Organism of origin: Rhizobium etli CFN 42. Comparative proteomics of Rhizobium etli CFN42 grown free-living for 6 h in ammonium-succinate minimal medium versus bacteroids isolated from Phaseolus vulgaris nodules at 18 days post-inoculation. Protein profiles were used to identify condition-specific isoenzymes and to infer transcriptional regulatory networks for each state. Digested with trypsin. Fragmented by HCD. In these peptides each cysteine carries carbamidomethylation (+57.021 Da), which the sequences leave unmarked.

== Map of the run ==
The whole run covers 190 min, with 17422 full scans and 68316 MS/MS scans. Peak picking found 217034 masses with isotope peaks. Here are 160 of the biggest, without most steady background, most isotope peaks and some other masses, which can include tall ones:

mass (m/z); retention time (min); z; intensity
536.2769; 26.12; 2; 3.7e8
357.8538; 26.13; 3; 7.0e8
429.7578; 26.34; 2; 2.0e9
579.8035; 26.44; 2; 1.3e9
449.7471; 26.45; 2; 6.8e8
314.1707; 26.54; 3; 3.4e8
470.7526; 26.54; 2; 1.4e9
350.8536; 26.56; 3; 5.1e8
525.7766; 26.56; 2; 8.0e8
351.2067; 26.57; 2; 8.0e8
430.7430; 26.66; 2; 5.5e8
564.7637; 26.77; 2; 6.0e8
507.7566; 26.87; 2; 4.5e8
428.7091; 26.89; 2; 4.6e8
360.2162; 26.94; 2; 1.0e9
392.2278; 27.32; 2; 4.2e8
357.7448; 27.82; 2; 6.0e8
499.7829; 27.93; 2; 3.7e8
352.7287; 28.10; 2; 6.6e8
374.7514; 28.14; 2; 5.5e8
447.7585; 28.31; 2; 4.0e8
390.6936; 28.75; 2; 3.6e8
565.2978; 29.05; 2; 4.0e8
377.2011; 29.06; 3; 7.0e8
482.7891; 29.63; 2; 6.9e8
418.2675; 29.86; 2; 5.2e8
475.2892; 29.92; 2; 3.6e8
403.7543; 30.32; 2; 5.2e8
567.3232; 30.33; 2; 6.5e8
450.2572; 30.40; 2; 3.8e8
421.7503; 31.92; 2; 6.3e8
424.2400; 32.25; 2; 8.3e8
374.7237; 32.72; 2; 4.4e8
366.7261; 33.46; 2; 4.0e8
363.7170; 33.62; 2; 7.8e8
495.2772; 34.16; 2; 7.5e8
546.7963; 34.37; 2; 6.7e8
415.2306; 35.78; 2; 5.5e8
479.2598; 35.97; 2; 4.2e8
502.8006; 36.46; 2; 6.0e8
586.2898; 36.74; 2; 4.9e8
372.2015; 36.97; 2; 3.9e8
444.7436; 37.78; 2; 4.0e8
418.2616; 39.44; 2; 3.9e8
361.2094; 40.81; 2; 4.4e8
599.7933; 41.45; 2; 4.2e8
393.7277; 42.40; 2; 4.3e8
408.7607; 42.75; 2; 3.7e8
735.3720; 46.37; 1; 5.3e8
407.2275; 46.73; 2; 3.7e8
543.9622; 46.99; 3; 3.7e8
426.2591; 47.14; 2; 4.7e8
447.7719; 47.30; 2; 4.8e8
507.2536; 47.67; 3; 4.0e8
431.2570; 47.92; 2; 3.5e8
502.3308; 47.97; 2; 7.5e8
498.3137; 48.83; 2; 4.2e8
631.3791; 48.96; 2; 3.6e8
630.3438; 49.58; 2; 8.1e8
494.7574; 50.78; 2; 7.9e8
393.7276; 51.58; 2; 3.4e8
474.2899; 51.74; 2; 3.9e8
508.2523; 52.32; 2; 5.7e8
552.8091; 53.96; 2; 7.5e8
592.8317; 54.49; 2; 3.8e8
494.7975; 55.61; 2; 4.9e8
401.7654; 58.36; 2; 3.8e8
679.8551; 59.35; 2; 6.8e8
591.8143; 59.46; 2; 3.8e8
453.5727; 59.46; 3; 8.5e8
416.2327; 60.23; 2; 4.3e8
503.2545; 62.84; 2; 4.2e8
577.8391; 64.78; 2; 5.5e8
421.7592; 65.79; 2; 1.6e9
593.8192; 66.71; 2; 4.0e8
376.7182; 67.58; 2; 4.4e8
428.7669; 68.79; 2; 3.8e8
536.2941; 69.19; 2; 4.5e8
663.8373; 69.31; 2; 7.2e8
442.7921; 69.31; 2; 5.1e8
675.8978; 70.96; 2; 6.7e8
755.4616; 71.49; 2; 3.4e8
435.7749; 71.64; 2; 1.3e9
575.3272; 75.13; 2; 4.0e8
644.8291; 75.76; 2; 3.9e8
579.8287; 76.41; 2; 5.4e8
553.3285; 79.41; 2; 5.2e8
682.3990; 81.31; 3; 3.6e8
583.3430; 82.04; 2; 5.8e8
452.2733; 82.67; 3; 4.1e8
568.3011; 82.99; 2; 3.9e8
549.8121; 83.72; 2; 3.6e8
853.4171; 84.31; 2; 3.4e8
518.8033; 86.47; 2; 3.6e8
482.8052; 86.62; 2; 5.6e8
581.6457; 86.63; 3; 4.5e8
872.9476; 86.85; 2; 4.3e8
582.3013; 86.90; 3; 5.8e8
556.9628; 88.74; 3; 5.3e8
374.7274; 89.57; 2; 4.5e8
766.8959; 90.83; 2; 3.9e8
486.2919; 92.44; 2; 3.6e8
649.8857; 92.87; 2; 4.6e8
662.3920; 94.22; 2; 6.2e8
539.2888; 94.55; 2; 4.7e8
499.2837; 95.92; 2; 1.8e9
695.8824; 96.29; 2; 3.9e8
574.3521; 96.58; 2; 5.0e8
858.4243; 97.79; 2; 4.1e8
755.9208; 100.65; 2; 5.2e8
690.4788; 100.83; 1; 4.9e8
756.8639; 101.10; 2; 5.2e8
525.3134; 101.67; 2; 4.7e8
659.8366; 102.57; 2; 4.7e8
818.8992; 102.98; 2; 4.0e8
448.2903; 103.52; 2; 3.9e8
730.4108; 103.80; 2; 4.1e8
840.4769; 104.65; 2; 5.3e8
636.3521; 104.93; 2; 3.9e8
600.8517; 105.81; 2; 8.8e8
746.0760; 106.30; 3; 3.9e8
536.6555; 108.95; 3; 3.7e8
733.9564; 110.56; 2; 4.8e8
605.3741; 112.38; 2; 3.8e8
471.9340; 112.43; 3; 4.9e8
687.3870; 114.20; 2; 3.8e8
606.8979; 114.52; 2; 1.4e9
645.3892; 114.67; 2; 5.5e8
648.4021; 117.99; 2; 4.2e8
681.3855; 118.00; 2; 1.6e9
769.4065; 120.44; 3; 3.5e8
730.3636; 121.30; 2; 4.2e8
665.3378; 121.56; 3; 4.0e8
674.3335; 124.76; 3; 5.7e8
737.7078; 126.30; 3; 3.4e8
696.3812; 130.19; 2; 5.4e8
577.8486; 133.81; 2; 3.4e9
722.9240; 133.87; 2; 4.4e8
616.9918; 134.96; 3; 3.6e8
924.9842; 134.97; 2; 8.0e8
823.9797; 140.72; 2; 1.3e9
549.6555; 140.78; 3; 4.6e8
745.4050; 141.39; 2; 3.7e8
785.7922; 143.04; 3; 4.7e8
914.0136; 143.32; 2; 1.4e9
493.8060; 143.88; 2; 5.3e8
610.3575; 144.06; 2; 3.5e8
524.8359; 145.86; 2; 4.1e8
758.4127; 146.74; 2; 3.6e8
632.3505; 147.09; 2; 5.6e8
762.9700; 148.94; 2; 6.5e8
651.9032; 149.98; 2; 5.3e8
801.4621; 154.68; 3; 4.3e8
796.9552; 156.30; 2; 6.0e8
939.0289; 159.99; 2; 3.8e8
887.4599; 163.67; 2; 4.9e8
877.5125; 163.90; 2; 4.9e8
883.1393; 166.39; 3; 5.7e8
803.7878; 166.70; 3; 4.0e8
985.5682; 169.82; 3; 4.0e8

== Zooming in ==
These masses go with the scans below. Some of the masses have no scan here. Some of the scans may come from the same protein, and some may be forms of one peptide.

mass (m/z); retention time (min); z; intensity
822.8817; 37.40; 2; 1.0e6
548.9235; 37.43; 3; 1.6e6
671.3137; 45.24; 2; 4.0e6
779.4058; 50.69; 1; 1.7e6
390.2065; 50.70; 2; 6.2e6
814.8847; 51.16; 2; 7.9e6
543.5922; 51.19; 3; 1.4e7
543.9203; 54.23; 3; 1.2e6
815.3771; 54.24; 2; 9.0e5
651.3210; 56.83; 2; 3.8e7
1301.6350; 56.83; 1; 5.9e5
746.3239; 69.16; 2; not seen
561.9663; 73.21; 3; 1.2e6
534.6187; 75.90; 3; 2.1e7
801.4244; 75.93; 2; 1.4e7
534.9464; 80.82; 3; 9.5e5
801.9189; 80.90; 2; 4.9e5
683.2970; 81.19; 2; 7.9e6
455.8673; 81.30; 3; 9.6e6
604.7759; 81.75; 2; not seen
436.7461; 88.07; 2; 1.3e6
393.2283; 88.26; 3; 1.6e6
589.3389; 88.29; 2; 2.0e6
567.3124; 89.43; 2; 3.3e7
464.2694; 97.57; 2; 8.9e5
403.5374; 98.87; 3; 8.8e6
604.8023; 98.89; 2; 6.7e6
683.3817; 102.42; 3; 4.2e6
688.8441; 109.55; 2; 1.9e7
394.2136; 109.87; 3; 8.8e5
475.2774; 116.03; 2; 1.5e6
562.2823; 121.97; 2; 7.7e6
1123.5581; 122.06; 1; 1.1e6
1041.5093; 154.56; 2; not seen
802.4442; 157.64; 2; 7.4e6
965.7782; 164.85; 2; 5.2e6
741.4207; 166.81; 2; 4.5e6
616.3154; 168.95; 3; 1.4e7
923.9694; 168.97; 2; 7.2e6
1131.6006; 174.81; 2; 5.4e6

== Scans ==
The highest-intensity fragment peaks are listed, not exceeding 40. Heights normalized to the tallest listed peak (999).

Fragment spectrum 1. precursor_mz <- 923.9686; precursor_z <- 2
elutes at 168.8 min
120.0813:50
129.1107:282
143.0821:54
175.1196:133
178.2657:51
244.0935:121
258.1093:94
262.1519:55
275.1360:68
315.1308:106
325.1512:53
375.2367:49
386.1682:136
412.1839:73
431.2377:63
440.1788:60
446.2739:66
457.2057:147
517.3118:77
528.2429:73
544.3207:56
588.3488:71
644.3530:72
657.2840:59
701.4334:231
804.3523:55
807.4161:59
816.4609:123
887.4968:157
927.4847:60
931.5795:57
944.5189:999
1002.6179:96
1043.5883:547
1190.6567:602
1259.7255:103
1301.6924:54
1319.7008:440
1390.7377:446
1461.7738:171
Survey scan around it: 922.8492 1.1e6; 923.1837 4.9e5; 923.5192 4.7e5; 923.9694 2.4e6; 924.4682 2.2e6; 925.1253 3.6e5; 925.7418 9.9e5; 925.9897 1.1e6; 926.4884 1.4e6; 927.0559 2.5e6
Best hit: AADQAAEFVGADLAAALSR, very high, 99%
Matched peaks: y1 at 175.1196; y2 at 262.1519; y3 at 375.2367; y4 at 446.2739; y5 at 517.3118; y6 at 588.3488; y7 at 701.4334; y8 at 816.4609; y9 at 887.4968; y10 at 944.5189; y11 at 1043.5883; y12 at 1190.6567; y13 at 1319.7008; y14 at 1390.7377; y15 at 1461.7738; b2 at 143.0821; b3 at 258.1093; b4 at 386.1682; b5 at 457.2057; b6 at 528.2429; b7 at 657.2840; b8 at 804.3523; y10-NH3 at 927.4847; y13-H2O at 1301.6924; b5-NH3 at 440.1788; int DQ at 244.0935; int ADQ at 315.1308; immonium F at 120.0813

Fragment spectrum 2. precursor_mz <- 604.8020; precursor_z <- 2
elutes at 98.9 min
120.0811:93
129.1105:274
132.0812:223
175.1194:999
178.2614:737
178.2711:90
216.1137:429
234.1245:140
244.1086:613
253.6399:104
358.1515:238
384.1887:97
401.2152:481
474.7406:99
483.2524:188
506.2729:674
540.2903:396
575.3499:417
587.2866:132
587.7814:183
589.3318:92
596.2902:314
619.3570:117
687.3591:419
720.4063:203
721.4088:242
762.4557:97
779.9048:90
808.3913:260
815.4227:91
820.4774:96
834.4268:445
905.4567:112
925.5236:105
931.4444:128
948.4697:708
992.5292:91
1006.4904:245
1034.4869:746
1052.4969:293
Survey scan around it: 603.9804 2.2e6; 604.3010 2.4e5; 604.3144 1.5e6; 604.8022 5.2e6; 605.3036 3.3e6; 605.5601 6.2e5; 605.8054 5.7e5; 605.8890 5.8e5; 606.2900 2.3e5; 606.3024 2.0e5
Best hit: GWNFFRPER, very high, 99%
Matched peaks: y1 at 175.1194; y3 at 401.2152; y7++ at 483.2524; b2 at 244.1086; b3 at 358.1515; b6 at 808.3913; b8 at 1034.4869; y3-NH3 at 384.1887; y4-NH3 at 540.2903; y5-NH3 at 687.3591; y6-NH3 at 834.4268; y7-NH3 at 948.4697; y7-NH3++ at 474.7406; a2 at 216.1137; a8 at 1006.4904; parent-NH3++ at 596.2902; immonium F at 120.0811

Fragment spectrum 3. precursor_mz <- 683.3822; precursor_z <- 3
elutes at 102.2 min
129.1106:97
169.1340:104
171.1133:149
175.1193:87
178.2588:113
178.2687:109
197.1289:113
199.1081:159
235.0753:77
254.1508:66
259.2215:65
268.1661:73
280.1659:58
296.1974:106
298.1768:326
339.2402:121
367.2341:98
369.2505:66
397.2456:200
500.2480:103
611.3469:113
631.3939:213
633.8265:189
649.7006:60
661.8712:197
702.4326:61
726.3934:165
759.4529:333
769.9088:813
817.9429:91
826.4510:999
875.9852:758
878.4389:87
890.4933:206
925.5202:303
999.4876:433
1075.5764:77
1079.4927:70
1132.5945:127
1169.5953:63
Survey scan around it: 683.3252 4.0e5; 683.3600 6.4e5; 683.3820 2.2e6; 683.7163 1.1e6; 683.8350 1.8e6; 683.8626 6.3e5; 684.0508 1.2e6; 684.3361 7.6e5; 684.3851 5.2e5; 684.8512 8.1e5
Best hit: TPVVLSETPLHYVRPSPR, high, 90%
Matched peaks: y1 at 175.1193; y10++ at 611.3469; y11++ at 661.8712; y13++ at 769.9088; y14++ at 826.4510; y15++ at 875.9852; y16++ at 925.5202; y17+++ at 649.7006; b2 at 199.1081; b3 at 298.1768; b4 at 397.2456; y14-NH3++ at 817.9429; b3-H2O at 280.1659; a2 at 171.1133; a4 at 369.2505; int PV-CO at 169.1340; int PV at 197.1289; int PVV at 296.1974

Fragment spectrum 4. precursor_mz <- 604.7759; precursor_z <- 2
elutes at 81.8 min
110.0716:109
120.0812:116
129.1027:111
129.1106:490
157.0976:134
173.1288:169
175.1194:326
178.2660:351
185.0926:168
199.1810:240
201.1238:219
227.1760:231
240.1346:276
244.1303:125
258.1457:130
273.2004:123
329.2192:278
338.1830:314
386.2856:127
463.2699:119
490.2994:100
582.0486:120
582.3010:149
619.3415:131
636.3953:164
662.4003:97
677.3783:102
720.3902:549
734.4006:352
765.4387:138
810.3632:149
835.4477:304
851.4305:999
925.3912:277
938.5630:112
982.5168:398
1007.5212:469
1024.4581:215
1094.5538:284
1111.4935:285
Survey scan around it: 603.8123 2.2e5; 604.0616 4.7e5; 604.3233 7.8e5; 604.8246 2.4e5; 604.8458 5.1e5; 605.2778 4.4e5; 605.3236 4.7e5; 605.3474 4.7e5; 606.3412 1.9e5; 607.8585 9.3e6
Best hit: PSVDLEDDYR, very high, 99%
Matched peaks: y1 at 175.1194; y2 at 338.1830; y6 at 810.3632; y7 at 925.3912; y8 at 1024.4581; y9 at 1111.4935; b2 at 185.0926; a2 at 157.0976

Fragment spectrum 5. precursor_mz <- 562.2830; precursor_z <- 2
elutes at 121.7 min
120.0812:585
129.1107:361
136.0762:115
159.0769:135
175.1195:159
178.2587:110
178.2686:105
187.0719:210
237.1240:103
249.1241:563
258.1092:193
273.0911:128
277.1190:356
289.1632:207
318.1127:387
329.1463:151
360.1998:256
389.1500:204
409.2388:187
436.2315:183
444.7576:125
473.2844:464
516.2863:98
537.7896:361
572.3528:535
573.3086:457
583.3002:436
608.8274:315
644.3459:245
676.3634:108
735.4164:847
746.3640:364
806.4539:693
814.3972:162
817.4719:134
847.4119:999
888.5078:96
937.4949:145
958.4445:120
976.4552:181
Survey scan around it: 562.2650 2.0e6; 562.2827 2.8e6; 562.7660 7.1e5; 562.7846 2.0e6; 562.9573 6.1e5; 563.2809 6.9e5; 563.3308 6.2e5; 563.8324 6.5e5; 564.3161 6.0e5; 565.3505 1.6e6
Best hit: DAMAYVLAGGR, very high, 99%
Matched peaks: y1 at 175.1195; y3 at 289.1632; y4 at 360.1998; y5 at 473.2844; y6 at 572.3528; y7 at 735.4164; y8 at 806.4539; y9 at 937.4949; b2 at 187.0719; b3 at 318.1127; b4 at 389.1500; a2 at 159.0769; immonium Y at 136.0762
Probably mixed in: FETYFFNR, charge 2, m/z 562.26; its peaks: b2 at 277.1190; y3 at 436.2315; y4 at 583.3002; y5 at 746.3640; y6 at 847.4119; y7 at 976.4552

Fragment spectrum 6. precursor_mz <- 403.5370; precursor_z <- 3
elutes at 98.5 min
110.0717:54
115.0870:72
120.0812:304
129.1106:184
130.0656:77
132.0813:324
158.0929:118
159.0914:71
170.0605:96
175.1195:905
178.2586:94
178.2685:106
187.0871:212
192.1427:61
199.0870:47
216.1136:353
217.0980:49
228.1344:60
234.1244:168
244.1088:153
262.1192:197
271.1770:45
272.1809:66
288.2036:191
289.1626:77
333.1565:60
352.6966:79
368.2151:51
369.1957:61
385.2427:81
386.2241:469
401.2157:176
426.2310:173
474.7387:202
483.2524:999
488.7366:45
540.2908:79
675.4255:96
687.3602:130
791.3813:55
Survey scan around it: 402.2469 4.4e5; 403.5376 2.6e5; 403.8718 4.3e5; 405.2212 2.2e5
The same neutral mass as scan 2, at another charge and at about the same time. Shared peaks include that scan's b2, y1, y3 and y7++.
Best hit: GWNFFRPER, very high, 99%
Matched peaks: y1 at 175.1195; y3 at 401.2157; y5++ at 352.6966; y6++ at 426.2310; y7++ at 483.2524; b2 at 244.1088; y1-NH3 at 158.0929; y4-NH3 at 540.2908; y5-NH3 at 687.3602; y7-NH3++ at 474.7387; a2 at 216.1136; int NF-CO at 234.1244; int NF at 262.1192; immonium F at 120.0812; immonium W at 159.0914

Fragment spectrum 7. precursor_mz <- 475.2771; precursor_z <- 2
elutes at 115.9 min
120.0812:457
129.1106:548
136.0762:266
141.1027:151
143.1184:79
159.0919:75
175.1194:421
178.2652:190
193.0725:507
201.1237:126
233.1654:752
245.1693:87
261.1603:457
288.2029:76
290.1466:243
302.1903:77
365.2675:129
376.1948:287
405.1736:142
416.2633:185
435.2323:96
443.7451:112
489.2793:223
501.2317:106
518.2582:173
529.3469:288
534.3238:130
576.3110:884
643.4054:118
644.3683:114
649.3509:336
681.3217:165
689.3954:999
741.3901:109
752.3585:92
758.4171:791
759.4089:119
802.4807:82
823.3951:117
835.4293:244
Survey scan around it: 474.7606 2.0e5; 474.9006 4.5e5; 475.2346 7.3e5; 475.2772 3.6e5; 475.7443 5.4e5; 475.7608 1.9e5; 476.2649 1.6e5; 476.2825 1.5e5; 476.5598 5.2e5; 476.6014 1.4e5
Best hit: FLISLGSGR, very high, 99%
Matched peaks: y1 at 175.1194; y4 at 376.1948; y5 at 489.2793; y6 at 576.3110; y7 at 689.3954; y8 at 802.4807; b2 at 261.1603; a2 at 233.1654; int IS at 201.1237; immonium F at 120.0812

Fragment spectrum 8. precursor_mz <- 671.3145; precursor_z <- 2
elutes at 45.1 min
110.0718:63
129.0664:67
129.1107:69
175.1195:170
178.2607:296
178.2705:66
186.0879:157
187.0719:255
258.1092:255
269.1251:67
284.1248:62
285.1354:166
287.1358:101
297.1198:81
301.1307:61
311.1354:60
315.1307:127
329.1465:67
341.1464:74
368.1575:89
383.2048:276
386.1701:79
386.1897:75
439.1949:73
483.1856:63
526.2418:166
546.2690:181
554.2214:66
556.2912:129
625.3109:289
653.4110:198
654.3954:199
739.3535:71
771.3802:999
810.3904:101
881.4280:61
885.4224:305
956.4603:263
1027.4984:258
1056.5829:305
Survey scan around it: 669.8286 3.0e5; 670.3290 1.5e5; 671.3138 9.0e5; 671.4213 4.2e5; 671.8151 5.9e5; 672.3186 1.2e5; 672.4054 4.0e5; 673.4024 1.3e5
Best hit: GAGEAANPQYHVQ, very high, 99%
Matched peaks: y3 at 383.2048; y4 at 546.2690; y6 at 771.3802; y6++ at 386.1897; y7 at 885.4224; y8 at 956.4603; y9 at 1027.4984; b2 at 129.0664; b3 at 186.0879; b4 at 315.1307; b5 at 386.1701; b4-H2O at 297.1198; b5-H2O at 368.1575; b6-H2O at 439.1949; b7-NH3 at 554.2214; a4 at 287.1358; int GE at 187.0719; int AGE at 258.1092; int YH at 301.1307; int AGEA at 329.1465; int PQYH at 526.2418; int PQYHV at 625.3109; immonium H at 110.0718

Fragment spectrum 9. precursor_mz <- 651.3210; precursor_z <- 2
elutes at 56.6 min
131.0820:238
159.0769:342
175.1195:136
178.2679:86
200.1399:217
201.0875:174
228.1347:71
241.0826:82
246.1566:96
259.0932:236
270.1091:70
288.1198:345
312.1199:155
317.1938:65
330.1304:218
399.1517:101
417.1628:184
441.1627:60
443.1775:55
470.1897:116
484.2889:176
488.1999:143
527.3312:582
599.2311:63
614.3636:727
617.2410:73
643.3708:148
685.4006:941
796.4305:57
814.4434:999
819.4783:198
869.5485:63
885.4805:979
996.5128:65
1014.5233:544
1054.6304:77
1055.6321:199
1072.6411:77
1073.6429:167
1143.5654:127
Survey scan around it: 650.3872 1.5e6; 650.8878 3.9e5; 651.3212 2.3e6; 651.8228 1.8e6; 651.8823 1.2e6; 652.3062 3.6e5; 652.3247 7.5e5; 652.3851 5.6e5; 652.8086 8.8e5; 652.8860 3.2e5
Best hit: SAEEAEASPLAAR, very high, 99%
Matched peaks: y1 at 175.1195; y2 at 246.1566; y3 at 317.1938; y5 at 527.3312; y6 at 614.3636; y7 at 685.4006; y8 at 814.4434; y9 at 885.4805; y10 at 1014.5233; y11 at 1143.5654; b2 at 159.0769; b3 at 288.1198; b4 at 417.1628; b5 at 488.1999; b6 at 617.2410; y8-H2O at 796.4305; y10-H2O at 996.5128; b3-H2O at 270.1091; b4-H2O at 399.1517; b5-H2O at 470.1897; b6-H2O at 599.2311; a2 at 131.0820; int AE at 201.0875; int EE-H2O at 241.0826; int EE at 259.0932; int AEE-H2O at 312.1199; int AEE at 330.1304

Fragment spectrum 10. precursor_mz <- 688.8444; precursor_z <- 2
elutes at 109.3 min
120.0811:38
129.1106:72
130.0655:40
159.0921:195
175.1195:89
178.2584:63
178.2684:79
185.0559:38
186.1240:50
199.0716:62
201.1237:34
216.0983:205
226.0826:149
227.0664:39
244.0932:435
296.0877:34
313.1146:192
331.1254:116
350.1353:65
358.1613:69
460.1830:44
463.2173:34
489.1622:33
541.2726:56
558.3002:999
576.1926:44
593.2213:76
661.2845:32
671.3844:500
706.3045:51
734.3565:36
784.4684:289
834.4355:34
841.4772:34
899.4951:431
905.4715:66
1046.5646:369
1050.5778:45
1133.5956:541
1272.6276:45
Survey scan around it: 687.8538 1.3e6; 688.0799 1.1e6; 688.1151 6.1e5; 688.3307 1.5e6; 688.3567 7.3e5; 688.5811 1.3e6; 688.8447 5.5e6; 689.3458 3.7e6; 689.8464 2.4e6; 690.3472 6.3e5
Best hit: NESFDILPASQR, very high, 99%
Matched peaks: y1 at 175.1195; y5 at 558.3002; y6 at 671.3844; y7 at 784.4684; y8 at 899.4951; y9 at 1046.5646; y10 at 1133.5956; b2 at 244.0932; b3 at 331.1254; b5 at 593.2213; b6 at 706.3045; y5-NH3 at 541.2726; b2-H2O at 226.0826; b2-NH3 at 227.0664; b3-H2O at 313.1146; b4-H2O at 460.1830; b5-NH3 at 576.1926; a2 at 216.0983; int SFD at 350.1353; int SFDI at 463.2173; immonium F at 120.0811

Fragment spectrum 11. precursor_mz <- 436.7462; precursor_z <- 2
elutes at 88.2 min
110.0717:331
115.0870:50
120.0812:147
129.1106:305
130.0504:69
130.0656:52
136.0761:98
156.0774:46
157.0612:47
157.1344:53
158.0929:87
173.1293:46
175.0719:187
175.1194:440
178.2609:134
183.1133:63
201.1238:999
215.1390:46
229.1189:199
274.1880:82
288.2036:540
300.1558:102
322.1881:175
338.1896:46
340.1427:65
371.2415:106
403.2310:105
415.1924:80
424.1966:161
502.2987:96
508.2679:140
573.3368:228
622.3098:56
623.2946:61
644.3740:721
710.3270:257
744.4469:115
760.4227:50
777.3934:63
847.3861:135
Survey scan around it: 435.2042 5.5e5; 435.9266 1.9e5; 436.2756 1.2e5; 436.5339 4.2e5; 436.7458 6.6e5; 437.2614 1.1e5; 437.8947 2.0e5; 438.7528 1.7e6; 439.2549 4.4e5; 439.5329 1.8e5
Best hit: DIAAVDLR, high, 95%
Matched peaks: y1 at 175.1194; y2 at 288.2036; y3 at 403.2310; y4 at 502.2987; y5 at 573.3368; y6 at 644.3740; b2 at 229.1189; b3 at 300.1558; y1-NH3 at 158.0929; a2 at 201.1238
Probably mixed in: DSGSLHSDFWR, charge 3, m/z 436.20; its peaks: y3 at 508.2679; y4 at 623.2946; y5 at 710.3270; y6 at 847.3861

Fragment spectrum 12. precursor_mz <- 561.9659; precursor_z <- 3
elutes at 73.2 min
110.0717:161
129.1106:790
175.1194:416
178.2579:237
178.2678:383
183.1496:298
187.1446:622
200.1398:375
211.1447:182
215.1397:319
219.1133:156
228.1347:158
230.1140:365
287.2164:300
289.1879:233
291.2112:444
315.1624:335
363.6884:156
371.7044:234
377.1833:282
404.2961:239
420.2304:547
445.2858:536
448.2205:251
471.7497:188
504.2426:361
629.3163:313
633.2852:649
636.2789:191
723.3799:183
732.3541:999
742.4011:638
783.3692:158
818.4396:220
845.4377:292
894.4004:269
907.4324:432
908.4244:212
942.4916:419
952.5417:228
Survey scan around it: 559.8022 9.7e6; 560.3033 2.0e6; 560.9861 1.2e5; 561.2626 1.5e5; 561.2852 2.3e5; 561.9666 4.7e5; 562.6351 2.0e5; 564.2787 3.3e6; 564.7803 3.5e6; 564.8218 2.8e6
Best hit: PSHHVALPIVEAEER, very high, 99%
Matched peaks: y1 at 175.1194; y4 at 504.2426; y5 at 633.2852; y6 at 732.3541; y7 at 845.4377; y8 at 942.4916; y8++ at 471.7497; b6 at 629.3163; b6++ at 315.1624; b7 at 742.4011; b7++ at 371.7044; b8++ at 420.2304; b9 at 952.5417; int LP-CO at 183.1496; int LP at 211.1447; immonium H at 110.0717

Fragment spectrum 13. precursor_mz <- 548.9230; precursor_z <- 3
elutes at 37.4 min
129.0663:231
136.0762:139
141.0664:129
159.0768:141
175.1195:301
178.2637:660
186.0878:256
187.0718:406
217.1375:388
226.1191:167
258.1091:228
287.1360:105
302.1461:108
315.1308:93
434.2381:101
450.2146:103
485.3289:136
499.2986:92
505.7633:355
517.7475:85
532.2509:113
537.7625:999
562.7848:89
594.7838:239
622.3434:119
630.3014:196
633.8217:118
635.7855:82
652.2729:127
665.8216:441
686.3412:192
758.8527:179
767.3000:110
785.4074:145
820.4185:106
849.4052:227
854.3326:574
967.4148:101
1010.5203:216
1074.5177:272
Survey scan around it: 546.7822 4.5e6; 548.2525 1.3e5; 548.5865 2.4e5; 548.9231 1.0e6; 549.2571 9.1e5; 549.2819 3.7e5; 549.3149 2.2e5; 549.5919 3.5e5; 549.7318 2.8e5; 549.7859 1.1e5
Compared with scan 8, the neutral mass is about 303.13 Da heavier. Shared peaks include that scan's b2, b3 and b4. Moved by the same mass, divided by the ion's charge: that scan's y3 to 686.3412 (y5 here), y4 to 849.4052 (y6 here), y6 to 1074.5177 (y8 here), y6++ to 537.7625 (y8++ here).
Best hit: GAGEAANPQYHVQM(+15.99)R, very high, 99%
Matched peaks: y1 at 175.1195; y3 at 450.2146; y5 at 686.3412; y6 at 849.4052; y8 at 1074.5177; y8++ at 537.7625; y9++ at 594.7838; y10++ at 630.3014; y11++ at 665.8216; y13++ at 758.8527; b2 at 129.0663; b3 at 186.0878; b4 at 315.1308; y4-NH3 at 532.2509; y5-CH4SO at 622.3434; y6-CH4SO at 785.4074; y8-CH4SO at 1010.5203; y8-CH4SO++ at 505.7633; y9-CH4SO++ at 562.7848; y11-CH4SO++ at 633.8217; a4 at 287.1360; int GE-CO at 159.0768; int GE at 187.0718; int PQ at 226.1191; int AGE at 258.1091; immonium Y at 136.0762

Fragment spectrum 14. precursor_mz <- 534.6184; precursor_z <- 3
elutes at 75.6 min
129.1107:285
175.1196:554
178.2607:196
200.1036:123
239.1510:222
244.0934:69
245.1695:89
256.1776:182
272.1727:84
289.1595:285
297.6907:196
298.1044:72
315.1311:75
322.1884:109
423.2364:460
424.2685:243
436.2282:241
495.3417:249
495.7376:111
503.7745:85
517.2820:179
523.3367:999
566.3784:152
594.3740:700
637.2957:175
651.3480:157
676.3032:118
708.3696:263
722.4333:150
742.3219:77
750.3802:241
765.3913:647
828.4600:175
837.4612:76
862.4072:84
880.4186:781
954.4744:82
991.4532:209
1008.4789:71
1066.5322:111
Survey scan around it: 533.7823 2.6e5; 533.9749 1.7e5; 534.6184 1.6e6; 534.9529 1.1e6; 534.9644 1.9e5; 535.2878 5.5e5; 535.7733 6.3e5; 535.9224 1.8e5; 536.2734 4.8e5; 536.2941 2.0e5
Best hit: VRPAVAQDGGDITFR, very high, 99%
Matched peaks: y1 at 175.1196; y2 at 322.1884; y3 at 423.2364; y5 at 651.3480; y6 at 708.3696; y7 at 765.3913; y8 at 880.4186; y9 at 1008.4789; b2 at 256.1776; b4 at 424.2685; b5 at 523.3367; b6 at 594.3740; b6++ at 297.6907; b7 at 722.4333; b8 at 837.4612; b11 at 1066.5322; y8-H2O at 862.4072; y9-NH3 at 991.4532; y9-H2O++ at 495.7376; b2-NH3 at 239.1510; a5 at 495.3417; a6 at 566.3784; int AQ at 200.1036; int QD at 244.0934; int AQD at 315.1311

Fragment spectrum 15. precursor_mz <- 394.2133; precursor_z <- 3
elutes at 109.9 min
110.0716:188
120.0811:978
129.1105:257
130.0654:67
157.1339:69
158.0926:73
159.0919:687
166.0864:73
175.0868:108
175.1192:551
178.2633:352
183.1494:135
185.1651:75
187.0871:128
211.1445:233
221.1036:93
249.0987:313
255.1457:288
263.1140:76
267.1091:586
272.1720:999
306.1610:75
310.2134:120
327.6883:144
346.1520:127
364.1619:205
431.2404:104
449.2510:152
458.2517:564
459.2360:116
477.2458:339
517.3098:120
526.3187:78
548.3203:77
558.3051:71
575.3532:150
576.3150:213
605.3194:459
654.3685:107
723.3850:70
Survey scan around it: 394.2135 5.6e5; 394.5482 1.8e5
Best hit: EHPLVFWPR, very high, 99%
Matched peaks: y1 at 175.1192; y2 at 272.1720; y3 at 458.2517; y4 at 605.3194; b2 at 267.1091; b3 at 364.1619; b4 at 477.2458; b5 at 576.3150; b6 at 723.3850; y1-NH3 at 158.0926; y2-NH3 at 255.1457; y7-NH3++ at 449.2510; b2-H2O at 249.0987; b3-H2O at 346.1520; b4-H2O at 459.2360; b5-H2O at 558.3051; a5 at 548.3203; int PL-CO at 183.1494; int PL at 211.1445; int PLV at 310.2134; immonium H at 110.0716; immonium F at 120.0811; immonium W at 159.0919

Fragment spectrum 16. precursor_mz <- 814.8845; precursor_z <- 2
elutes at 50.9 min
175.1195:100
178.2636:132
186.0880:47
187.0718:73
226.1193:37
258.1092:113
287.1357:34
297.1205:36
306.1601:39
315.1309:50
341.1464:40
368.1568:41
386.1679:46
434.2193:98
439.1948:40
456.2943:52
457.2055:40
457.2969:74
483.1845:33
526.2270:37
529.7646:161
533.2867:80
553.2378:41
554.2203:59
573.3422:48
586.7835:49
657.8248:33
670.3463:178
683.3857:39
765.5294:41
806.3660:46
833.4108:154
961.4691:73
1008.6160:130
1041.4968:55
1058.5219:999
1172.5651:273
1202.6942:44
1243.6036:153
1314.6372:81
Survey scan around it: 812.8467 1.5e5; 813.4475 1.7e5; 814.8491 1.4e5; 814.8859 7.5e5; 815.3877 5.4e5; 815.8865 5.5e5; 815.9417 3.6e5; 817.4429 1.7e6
Compared with scan 13, this peptide measures about 15.99 Da lighter. Recurring here: that scan's b3, b4 and y1. Shifted by that mass, divided by the ion's charge: that scan's y3 to 434.2193, y5 to 670.3463, y6 to 833.4108, y8 to 1058.5219, y8++ to 529.7646.
Best hit: GAGEAANPQYHVQMR, very high, 99%
Matched peaks: y1 at 175.1195; y2 at 306.1601; y3 at 434.2193; y4 at 533.2867; y5 at 670.3463; y6 at 833.4108; y7 at 961.4691; y8 at 1058.5219; y8++ at 529.7646; y9 at 1172.5651; y9++ at 586.7835; y10 at 1243.6036; y11 at 1314.6372; y11++ at 657.8248; b3 at 186.0880; b4 at 315.1309; b5 at 386.1679; b6 at 457.2055; y8-NH3 at 1041.4968; b4-H2O at 297.1205; b5-H2O at 368.1568; b6-H2O at 439.1948; b7-H2O at 553.2378; b7-NH3 at 554.2203; a4 at 287.1357; parent-NH3++ at 806.3660; int GE at 187.0718; int PQ at 226.1193; int AGE at 258.1092

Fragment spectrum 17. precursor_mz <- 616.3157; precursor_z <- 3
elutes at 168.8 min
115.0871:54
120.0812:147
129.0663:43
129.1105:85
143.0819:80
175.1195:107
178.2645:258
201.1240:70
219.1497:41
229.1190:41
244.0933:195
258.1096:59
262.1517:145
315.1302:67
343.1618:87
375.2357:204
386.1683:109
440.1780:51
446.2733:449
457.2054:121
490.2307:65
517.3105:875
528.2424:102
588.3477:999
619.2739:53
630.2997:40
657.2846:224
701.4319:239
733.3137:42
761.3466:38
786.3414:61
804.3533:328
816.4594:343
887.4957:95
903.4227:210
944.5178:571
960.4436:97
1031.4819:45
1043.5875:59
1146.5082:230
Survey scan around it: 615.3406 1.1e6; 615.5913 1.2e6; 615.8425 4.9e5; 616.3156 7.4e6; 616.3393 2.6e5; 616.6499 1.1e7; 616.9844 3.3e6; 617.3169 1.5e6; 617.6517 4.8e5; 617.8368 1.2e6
Same neutral mass as scan 1, at another charge and at about the same time. The peaks in common include that scan's y4, y5, y6, y7, y8, y9, y10 and y11.
Best hit: AADQAAEFVGADLAAALSR, very high, 99%
Matched peaks: y1 at 175.1195; y2 at 262.1517; y3 at 375.2357; y4 at 446.2733; y5 at 517.3105; y6 at 588.3477; y7 at 701.4319; y8 at 816.4594; y9 at 887.4957; y10 at 944.5178; y11 at 1043.5875; b2 at 143.0819; b3 at 258.1096; b4 at 386.1683; b5 at 457.2054; b6 at 528.2424; b7 at 657.2846; b8 at 804.3533; b9 at 903.4227; b10 at 960.4436; b11 at 1031.4819; b12 at 1146.5082; b5-NH3 at 440.1780; b8-H2O at 786.3414; a2 at 115.0871; int GA at 129.0663; int LS at 201.1240; int DL at 229.1190; int DQ at 244.0933; int ADQ at 315.1302; int VGAD at 343.1618; immonium F at 120.0812

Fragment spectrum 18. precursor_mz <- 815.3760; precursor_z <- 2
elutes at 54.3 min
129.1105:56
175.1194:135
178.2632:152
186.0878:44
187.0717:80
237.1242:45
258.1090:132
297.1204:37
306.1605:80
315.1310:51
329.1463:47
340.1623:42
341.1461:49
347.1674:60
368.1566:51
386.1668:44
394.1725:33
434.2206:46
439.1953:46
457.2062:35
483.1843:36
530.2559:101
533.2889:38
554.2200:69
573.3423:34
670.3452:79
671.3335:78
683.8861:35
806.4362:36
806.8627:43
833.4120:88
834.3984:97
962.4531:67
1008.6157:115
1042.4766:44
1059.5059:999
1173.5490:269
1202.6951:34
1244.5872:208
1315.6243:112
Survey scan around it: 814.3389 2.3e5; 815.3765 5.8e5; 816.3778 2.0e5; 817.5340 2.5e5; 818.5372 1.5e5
Compared with scan 16, this peptide measures about 0.98 Da heavier. Shared peaks include that scan's b5, b6, y1, y2, y3, y4, y5 and y6. Moved by the same mass, divided by the ion's charge: that scan's y7 to 962.4531, y8 to 1059.5059, y8++ to 530.2559, y9 to 1173.5490, y10 to 1244.5872.
Best hit: GAGEAANPQ(+0.98)YHVQMR, high, 95%
Matched peaks: y1 at 175.1194; y2 at 306.1605; y3 at 434.2206; y4 at 533.2889; y5 at 670.3452; y6 at 833.4120; y7 at 962.4531; y8 at 1059.5059; y8++ at 530.2559; y9 at 1173.5490; y10 at 1244.5872; y11 at 1315.6243; b3 at 186.0878; b4 at 315.1310; b5 at 386.1668; b6 at 457.2062; y8-NH3 at 1042.4766; b4-H2O at 297.1204; b5-H2O at 368.1566; b6-H2O at 439.1953; b7-NH3 at 554.2200; parent-NH3++ at 806.8627; int GE at 187.0717; int AGE at 258.1090; int AGEA at 329.1463; int NPQ(+0.98) at 341.1461

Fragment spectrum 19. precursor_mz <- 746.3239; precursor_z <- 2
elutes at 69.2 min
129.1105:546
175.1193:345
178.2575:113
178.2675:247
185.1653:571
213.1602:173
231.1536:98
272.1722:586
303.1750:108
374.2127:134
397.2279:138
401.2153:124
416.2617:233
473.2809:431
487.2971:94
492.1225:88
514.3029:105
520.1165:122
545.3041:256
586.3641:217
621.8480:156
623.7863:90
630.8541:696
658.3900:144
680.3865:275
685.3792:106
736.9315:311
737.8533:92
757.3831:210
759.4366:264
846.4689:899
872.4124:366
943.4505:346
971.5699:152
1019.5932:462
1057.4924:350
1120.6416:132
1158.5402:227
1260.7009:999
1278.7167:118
Best hit: SDMTNADNELEPR, very high, 99%
Matched peaks: y1 at 175.1193; y2 at 272.1722; y3 at 401.2153; y4 at 514.3029; y6 at 757.3831; y7 at 872.4124; y8 at 943.4505; y9 at 1057.4924; y10 at 1158.5402

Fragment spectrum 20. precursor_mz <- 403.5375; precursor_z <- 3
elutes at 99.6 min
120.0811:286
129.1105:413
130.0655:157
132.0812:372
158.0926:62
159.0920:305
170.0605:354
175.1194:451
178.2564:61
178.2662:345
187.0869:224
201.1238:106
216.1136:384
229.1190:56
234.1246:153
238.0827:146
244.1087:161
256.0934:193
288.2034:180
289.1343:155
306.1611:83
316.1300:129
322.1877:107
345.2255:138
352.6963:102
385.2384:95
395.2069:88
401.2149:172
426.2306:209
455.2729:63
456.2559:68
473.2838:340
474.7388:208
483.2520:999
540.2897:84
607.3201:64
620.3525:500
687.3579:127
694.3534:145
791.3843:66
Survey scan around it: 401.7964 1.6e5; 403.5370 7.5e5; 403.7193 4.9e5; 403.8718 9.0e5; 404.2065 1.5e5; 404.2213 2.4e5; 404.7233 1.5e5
Same neutral mass as scan 2, at another charge. The peaks in common include that scan's b2, y1, y3 and y7++.
Best hit: GWNFFRPER, very high, 99%
Matched peaks: y1 at 175.1194; y3 at 401.2149; y5++ at 352.6963; y6++ at 426.2306; y7++ at 483.2520; b2 at 244.1087; y1-NH3 at 158.0926; y4-NH3 at 540.2897; y5-NH3 at 687.3579; y7-NH3++ at 474.7388; a2 at 216.1136; immonium F at 120.0811; immonium W at 159.0920

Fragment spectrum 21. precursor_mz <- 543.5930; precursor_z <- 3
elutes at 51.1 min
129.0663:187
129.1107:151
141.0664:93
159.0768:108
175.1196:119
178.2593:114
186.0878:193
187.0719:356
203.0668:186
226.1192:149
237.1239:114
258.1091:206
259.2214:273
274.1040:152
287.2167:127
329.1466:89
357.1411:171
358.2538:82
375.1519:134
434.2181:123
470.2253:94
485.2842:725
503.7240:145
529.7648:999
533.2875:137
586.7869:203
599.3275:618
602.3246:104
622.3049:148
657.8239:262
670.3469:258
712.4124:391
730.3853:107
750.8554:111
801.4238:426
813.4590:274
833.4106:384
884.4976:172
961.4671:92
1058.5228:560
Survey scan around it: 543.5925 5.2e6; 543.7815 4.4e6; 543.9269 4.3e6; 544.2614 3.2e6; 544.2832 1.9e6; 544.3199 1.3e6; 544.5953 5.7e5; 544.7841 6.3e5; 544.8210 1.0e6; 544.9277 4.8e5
Same neutral mass as scan 16, in a different charge state and at about the same time. Recurring here: scan 16's y4, y5, y6, y7, y8, y8++, y9++ and y11++.
Best hit: GAGEAANPQYHVQMR, very high, 99%
Matched peaks: y1 at 175.1196; y3 at 434.2181; y4 at 533.2875; y5 at 670.3469; y6 at 833.4106; y7 at 961.4671; y8 at 1058.5228; y8++ at 529.7648; y9++ at 586.7869; y10++ at 622.3049; y11++ at 657.8239; y13++ at 750.8554; b2 at 129.0663; b3 at 186.0878; int GE-CO at 159.0768; int GE at 187.0719; int PQ at 226.1192; int AGE at 258.1091; int AGEA at 329.1466
Probably mixed in: SDATLNPGGVR, charge 2, m/z 543.78; its peaks: b2 at 203.0668; b3 at 274.1040; b4 at 375.1519; y5 at 485.2842; y6 at 599.3275; y7 at 712.4124; y8 at 813.4590; y9 at 884.4976

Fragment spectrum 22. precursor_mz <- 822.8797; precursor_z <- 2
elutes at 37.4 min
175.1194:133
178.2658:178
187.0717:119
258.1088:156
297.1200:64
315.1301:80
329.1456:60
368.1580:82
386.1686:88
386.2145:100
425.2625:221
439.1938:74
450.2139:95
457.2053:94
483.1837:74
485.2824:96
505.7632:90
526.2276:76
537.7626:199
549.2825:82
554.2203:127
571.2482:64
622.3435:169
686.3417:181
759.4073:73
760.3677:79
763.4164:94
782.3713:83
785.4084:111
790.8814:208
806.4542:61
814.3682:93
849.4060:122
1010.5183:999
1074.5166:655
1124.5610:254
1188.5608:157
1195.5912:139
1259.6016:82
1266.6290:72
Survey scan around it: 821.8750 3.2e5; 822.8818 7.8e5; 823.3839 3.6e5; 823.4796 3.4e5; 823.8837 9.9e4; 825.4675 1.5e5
Same neutral mass as scan 13, in a different charge state and at about the same time. Recurring here: that scan's b4, y1, y3, y5, y6, y8 and y8++.
Best hit: GAGEAANPQYHVQM(+15.99)R, very high, 99%
Matched peaks: y1 at 175.1194; y3 at 450.2139; y4 at 549.2825; y5 at 686.3417; y6 at 849.4060; y8 at 1074.5166; y8++ at 537.7626; y9 at 1188.5608; y10 at 1259.6016; b4 at 315.1301; b5 at 386.1686; b6 at 457.2053; b7 at 571.2482; y3-CH4SO at 386.2145; y4-CH4SO at 485.2824; y5-CH4SO at 622.3435; y6-CH4SO at 785.4084; y8-CH4SO at 1010.5183; y8-CH4SO++ at 505.7632; y9-CH4SO at 1124.5610; y11-CH4SO at 1266.6290; b4-H2O at 297.1200; b5-H2O at 368.1580; b6-H2O at 439.1938; b7-NH3 at 554.2203; parent-CH4SO++ at 790.8814; parent-NH3++ at 814.3682; int GE at 187.0717; int AGE at 258.1088; int AGEA at 329.1456

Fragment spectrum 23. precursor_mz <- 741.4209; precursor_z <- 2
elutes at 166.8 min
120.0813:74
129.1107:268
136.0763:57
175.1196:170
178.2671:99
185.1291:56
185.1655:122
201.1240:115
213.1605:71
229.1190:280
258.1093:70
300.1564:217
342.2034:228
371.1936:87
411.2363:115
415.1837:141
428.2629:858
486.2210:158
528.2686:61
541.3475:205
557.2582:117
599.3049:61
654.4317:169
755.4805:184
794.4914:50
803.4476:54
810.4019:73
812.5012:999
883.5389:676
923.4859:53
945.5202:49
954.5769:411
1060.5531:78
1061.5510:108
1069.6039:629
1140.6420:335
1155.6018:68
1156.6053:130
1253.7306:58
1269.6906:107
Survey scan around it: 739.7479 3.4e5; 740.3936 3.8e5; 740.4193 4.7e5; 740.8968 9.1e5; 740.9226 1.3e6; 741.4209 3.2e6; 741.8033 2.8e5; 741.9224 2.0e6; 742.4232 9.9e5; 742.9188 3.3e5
Best hit: IDLADAAGTLIPGVR, very high, 99%
Matched peaks: y1 at 175.1196; y4 at 428.2629; y5 at 541.3475; y6 at 654.4317; y7 at 755.4805; y8 at 812.5012; y9 at 883.5389; y10 at 954.5769; y11 at 1069.6039; y12 at 1140.6420; y13 at 1253.7306; b2 at 229.1190; b3 at 342.2034; b5 at 528.2686; b6 at 599.3049; y4-NH3 at 411.2363; y8-H2O at 794.4914; b9-H2O at 810.4019; b10-H2O at 923.4859; a2 at 201.1240; int LA at 185.1291; int ADA at 258.1093; int DLA at 300.1564; int LADA at 371.1936; int DLAD at 415.1837

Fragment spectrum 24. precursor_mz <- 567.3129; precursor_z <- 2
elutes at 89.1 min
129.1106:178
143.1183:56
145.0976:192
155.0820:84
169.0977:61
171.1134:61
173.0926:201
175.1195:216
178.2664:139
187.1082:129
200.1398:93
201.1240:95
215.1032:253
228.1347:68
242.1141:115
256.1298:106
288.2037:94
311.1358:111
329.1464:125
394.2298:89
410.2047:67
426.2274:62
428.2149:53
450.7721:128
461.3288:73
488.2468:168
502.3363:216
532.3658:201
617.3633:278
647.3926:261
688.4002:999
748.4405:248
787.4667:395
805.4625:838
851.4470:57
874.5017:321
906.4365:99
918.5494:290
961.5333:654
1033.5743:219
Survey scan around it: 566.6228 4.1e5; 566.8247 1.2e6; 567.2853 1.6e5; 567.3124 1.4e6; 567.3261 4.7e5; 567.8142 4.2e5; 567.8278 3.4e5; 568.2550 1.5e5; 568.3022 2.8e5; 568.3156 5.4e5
Best hit: ATSSVADTLLR, very high, 99%
Matched peaks: y1 at 175.1195; y2 at 288.2037; y4 at 502.3363; y5 at 617.3633; y6 at 688.4002; y7 at 787.4667; y8 at 874.5017; y9 at 961.5333; b2 at 173.0926; b2-H2O at 155.0820; b3-H2O at 242.1141; b4-H2O at 329.1464; b5-H2O at 428.2149; a2 at 145.0976; int VA-CO at 143.1183; int SV-H2O at 169.0977; int VA at 171.1134; int SV at 187.1082

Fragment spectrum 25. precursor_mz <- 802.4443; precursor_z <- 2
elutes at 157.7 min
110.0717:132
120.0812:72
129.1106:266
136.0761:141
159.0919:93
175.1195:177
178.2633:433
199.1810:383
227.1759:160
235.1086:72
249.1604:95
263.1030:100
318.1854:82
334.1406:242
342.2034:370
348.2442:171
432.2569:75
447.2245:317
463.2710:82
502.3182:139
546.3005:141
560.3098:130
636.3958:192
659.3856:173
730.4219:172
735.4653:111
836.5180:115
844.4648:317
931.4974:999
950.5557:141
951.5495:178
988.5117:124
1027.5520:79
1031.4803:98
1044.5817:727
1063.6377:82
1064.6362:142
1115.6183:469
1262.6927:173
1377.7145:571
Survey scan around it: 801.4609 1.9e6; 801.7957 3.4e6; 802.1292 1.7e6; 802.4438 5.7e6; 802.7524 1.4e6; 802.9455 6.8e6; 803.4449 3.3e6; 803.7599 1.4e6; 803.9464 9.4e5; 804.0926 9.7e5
Best hit: IIDFALSNALNSGIR, very high, 99%
Matched peaks: y1 at 175.1195; y4 at 432.2569; y5 at 546.3005; y6 at 659.3856; y7 at 730.4219; y8 at 844.4648; y9 at 931.4974; y10 at 1044.5817; y11 at 1115.6183; y12 at 1262.6927; y13 at 1377.7145; b2 at 227.1759; b3 at 342.2034; b5 at 560.3098; y10-NH3 at 1027.5520; a2 at 199.1810; int DF-CO at 235.1086; int DF at 263.1030; int DFA at 334.1406; int IDFA at 447.2245; immonium F at 120.0812

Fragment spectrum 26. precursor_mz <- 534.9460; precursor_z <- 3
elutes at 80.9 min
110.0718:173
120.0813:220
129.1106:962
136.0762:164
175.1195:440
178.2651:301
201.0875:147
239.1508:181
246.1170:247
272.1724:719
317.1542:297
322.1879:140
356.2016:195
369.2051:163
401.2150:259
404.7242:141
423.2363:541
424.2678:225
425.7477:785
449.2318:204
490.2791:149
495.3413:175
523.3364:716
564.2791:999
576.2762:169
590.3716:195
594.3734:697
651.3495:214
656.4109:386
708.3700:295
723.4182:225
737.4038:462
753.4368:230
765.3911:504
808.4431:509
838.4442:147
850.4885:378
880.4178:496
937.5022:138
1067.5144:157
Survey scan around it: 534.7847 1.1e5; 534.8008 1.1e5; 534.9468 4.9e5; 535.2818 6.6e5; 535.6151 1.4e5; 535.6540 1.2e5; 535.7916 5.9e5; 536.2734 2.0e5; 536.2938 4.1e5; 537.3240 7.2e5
Compared with scan 14, the neutral mass is about 0.98 Da heavier. Recurring here: scan 14's b6, y1, y2, y3, y5, y6, y7 and y8. Moved by the same mass: scan 14's b7 to 723.4182, b8 to 838.4442, b11 to 1067.5144.
Best hit: VRPAVAQ(+0.98)DGGDITFR, very high, 99%
Matched peaks: y1 at 175.1195; y2 at 322.1879; y3 at 423.2363; y5 at 651.3495; y6 at 708.3700; y7 at 765.3911; y8 at 880.4178; b4 at 424.2678; b5 at 523.3364; b6 at 594.3734; b7 at 723.4182; b8 at 838.4442; b11 at 1067.5144; b2-NH3 at 239.1508; a5 at 495.3413; immonium F at 120.0813

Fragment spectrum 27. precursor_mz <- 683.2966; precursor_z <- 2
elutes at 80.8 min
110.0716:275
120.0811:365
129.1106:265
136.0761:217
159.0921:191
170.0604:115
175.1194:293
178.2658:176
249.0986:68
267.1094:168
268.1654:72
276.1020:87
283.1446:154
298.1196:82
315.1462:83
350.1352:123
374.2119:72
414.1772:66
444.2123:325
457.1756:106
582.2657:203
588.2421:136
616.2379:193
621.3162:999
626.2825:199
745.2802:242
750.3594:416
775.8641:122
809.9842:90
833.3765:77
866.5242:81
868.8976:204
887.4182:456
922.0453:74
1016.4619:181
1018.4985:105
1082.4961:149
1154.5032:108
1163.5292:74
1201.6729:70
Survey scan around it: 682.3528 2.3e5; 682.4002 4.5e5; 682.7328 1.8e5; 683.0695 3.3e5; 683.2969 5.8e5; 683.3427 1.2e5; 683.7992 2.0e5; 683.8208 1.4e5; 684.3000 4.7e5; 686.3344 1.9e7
Best hit: SDFEHEPYWR, very high, 99%
Matched peaks: y1 at 175.1194; y4 at 621.3162; y5 at 750.3594; y6 at 887.4182; y6++ at 444.2123; y7 at 1016.4619; y8 at 1163.5292; y8++ at 582.2657; b3 at 350.1352; b5 at 616.2379; b6 at 745.2802; a5 at 588.2421; int EH-H2O at 249.0986; int EH at 267.1094; int FEH at 414.1772; immonium H at 110.0716; immonium F at 120.0811; immonium Y at 136.0761; immonium W at 159.0921

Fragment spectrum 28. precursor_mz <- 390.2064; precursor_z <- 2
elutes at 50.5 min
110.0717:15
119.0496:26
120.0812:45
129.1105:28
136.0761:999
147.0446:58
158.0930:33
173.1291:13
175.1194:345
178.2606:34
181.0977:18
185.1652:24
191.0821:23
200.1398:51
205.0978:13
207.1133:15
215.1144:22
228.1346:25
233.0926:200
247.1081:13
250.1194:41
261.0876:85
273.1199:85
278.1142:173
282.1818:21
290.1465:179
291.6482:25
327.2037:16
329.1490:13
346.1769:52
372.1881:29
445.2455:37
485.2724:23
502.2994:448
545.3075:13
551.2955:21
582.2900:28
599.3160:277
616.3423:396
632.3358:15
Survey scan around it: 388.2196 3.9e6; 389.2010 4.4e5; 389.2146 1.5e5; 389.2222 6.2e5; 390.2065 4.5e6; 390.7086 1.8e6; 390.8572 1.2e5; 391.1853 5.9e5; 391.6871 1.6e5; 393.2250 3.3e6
Best hit: FSALADR, high, 95%
Matched peaks: y1 at 175.1194; y2 at 290.1465; y5 at 545.3075; y6 at 632.3358; y1-NH3 at 158.0930; y2-NH3 at 273.1199; a2 at 207.1133; immonium F at 120.0812

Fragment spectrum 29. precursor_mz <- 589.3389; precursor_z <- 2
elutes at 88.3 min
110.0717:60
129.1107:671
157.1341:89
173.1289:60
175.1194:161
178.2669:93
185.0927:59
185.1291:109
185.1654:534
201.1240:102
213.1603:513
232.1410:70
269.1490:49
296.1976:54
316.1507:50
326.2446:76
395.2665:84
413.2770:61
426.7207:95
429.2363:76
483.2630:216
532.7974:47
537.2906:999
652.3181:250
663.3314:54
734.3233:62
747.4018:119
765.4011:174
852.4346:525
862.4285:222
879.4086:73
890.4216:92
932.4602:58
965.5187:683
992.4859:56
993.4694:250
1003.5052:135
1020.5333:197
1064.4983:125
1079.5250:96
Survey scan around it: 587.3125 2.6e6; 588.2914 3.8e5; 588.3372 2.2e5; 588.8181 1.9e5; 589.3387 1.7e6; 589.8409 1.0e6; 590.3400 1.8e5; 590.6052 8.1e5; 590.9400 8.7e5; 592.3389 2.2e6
Best hit: LVLSLDPAHGR, very high, 99%
Matched peaks: y1 at 175.1194; y2 at 232.1410; y5 at 537.2906; y5++ at 269.1490; y6 at 652.3181; y7 at 765.4011; y8 at 852.4346; y8++ at 426.7207; y9 at 965.5187; y9++ at 483.2630; y10++ at 532.7974; b2 at 213.1603; b3 at 326.2446; b4 at 413.2770; b4-H2O at 395.2665; a2 at 185.1654; int LS-CO at 173.1289; int LS at 201.1240; int SLD at 316.1507; int LSLD at 429.2363; immonium H at 110.0717

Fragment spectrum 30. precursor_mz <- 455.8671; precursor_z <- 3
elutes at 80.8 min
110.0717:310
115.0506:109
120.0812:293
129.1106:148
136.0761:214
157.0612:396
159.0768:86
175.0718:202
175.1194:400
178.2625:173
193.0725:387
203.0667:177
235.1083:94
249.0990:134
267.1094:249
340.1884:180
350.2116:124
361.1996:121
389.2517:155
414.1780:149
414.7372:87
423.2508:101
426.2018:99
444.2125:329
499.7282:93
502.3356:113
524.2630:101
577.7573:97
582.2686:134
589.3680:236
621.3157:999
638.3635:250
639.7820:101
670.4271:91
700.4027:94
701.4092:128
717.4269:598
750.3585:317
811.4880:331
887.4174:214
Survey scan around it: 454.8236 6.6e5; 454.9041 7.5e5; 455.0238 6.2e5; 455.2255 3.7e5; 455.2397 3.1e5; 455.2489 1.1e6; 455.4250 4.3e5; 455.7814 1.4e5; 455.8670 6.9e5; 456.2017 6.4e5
Same neutral mass as scan 27, in a different charge state and at about the same time. The peaks in common include scan 27's y1, y4, y5, y6, y6++ and y8++.
Best hit: SDFEHEPYWR, very high, 99%
Matched peaks: y1 at 175.1194; y2 at 361.1996; y3 at 524.2630; y4 at 621.3157; y5 at 750.3585; y6 at 887.4174; y6++ at 444.2125; y8++ at 582.2686; y9++ at 639.7820; b2 at 203.0667; y7-H2O++ at 499.7282; a2 at 175.0718; int EH-H2O at 249.0990; int EH at 267.1094; int FEH at 414.1780; immonium H at 110.0717; immonium F at 120.0812; immonium Y at 136.0761

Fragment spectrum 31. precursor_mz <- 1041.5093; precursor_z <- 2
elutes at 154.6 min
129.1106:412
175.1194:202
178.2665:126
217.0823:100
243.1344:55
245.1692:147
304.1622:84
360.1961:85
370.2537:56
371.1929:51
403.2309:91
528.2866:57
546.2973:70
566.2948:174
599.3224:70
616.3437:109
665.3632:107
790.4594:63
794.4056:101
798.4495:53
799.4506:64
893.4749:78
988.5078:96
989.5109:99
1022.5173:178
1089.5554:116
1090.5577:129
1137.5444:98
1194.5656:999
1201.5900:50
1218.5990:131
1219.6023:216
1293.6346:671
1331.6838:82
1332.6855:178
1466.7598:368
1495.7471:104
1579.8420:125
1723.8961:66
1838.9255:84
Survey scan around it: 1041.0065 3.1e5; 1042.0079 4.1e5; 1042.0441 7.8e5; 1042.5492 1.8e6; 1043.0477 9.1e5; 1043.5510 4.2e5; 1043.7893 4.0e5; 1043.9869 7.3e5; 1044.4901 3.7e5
Best hit: SELEQYIETGSLDAIQER as its M+1 isotope, high, 90%
Matched peaks: y1 at 175.1194; y2 at 304.1622; y5 at 616.3437; y9 at 988.5078; y10 at 1089.5554; y11 at 1218.5990; y12 at 1331.6838; b2 at 217.0823; y9 isotope at 989.5109; y10 isotope at 1090.5577; y11 isotope at 1219.6023; y12 isotope at 1332.6855

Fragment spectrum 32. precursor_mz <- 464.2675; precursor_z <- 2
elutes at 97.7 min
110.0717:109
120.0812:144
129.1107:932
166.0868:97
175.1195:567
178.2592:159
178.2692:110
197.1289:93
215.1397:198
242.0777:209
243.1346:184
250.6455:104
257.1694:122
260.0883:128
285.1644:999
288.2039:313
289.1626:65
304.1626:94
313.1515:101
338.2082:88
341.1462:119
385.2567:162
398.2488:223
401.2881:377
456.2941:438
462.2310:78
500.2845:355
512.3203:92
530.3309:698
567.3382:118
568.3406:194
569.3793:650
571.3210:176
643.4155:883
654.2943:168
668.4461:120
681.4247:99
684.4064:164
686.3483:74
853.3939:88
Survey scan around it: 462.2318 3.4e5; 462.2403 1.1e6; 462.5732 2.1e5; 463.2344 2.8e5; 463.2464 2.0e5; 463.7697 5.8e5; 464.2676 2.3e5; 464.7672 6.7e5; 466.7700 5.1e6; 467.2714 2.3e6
Best hit: N(+0.98)GSVIAPLR, very high, 98%
Matched peaks: y1 at 175.1195; y2 at 288.2039; y3 at 385.2567; y4 at 456.2941; y5 at 569.3793; y6 at 668.4461; b3 at 260.0883; b3-H2O at 242.0777; b4-H2O at 341.1462

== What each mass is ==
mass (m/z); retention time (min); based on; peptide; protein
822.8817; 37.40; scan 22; GAGEAANPQYHVQM(+15.99)R; Hypothetical conserved protein (Q2K2S6)
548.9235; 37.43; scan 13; GAGEAANPQYHVQM(+15.99)R; Hypothetical conserved protein (Q2K2S6)
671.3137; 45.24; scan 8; GAGEAANPQYHVQ; Hypothetical conserved protein (Q2K2S6)
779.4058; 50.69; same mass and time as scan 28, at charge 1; FSALADR; a variant or close relative of recF
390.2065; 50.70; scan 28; FSALADR; a variant or close relative of recF
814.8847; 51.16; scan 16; GAGEAANPQYHVQMR; Hypothetical conserved protein (Q2K2S6)
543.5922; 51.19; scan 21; GAGEAANPQYHVQMR; Hypothetical conserved protein (Q2K2S6)
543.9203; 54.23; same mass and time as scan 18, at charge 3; GAGEAANPQ(+0.98)YHVQMR; Hypothetical conserved protein (Q2K2S6)
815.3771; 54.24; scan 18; GAGEAANPQ(+0.98)YHVQMR; Hypothetical conserved protein (Q2K2S6)
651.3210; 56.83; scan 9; SAEEAEASPLAAR; nifUch1
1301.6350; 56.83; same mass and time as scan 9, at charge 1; SAEEAEASPLAAR; nifUch1
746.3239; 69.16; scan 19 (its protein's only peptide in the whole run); SDMTNADNELEPR; rimP (rests on one peptide)
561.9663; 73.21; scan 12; PSHHVALPIVEAEER; ftsQ
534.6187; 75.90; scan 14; VRPAVAQDGGDITFR; nifUch1
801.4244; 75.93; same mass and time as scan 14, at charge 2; VRPAVAQDGGDITFR; nifUch1
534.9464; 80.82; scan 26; VRPAVAQ(+0.98)DGGDITFR; nifUch1
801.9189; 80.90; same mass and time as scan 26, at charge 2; VRPAVAQ(+0.98)DGGDITFR; nifUch1
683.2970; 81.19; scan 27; SDFEHEPYWR; glgC
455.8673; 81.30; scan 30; SDFEHEPYWR; glgC
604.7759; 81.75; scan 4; PSVDLEDDYR; recF
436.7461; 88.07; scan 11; DIAAVDLR; ftsQ
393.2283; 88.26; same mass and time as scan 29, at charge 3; LVLSLDPAHGR; recF
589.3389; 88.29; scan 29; LVLSLDPAHGR; recF
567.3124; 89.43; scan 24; ATSSVADTLLR; Hypothetical conserved protein (Q2K2S6)
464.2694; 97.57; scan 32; N(+0.98)GSVIAPLR; ftsQ
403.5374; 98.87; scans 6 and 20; GWNFFRPER; glgC
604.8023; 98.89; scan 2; GWNFFRPER; glgC
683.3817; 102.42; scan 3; TPVVLSETPLHYVRPSPR; Crotonobetainyl-CoA:carnitine CoA-transferase CaiB-like acyl-CoA transferase (A0A7W6V4L6)
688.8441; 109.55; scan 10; NESFDILPASQR; glgC
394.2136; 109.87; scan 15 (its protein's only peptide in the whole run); EHPLVFWPR; Hypothetical conserved protein (Q2K950) (rests on one peptide)
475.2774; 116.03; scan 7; FLISLGSGR; ftsQ
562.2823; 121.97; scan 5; DAMAYVLAGGR; glgC
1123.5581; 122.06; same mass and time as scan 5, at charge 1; DAMAYVLAGGR; glgC
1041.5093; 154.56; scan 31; SELEQYIETGSLDAIQER as its M+1 isotope; Probable aldoketo reductase protein (Q2K1Z9)
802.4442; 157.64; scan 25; IIDFALSNALNSGIR; glgC
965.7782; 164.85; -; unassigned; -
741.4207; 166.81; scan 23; IDLADAAGTLIPGVR; Crotonobetainyl-CoA:carnitine CoA-transferase CaiB-like acyl-CoA transferase (A0A7W6V4L6)
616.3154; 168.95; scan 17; AADQAAEFVGADLAAALSR; Hypothetical conserved protein (Q2K2S6)
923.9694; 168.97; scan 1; AADQAAEFVGADLAAALSR; Hypothetical conserved protein (Q2K2S6)
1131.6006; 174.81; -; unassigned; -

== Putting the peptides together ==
- Scans 1, 8, 13, 16, 17, 18, 21, 22 and 24: 4 peptides of Hypothetical conserved protein (RHE_CH04117, Q2K2S6). These scans cover residues 55-80 and 139-157 of its 157 residues.
- Scans 2, 5, 6, 10, 20, 25, 27 and 30: 5 peptides of Glucose-1-phosphate adenylyltransferase (glgC, Q2K486). These scans cover residues 12-22, 46-60, 80-100 and 259-268 of its 420 residues.
- Scans 3 and 23: 2 peptides of Crotonobetainyl-CoA:carnitine CoA-transferase CaiB-like acyl-CoA transferase (GGE46_000095, A0A7W6V4L6). These scans cover residues 347-379 of its 400 residues.
- Scans 4, 28 and 29: 3 peptides of DNA replication and repair protein RecF (recF, Q2KDX0) or of its close relatives.
- Scans 7, 11, 12 and 32: 4 peptides of Cell division protein FtsQ (ftsQ, Q2K6C6). These scans cover residues 19-33, 46-54, 183-191 and 275-282 of its 317 residues.
- Scans 9, 14 and 26: 2 peptides of Nitrogen fixation protein (nifUch1, Q2KD83). These scans cover residues 32-44 and 128-142 of its 188 residues.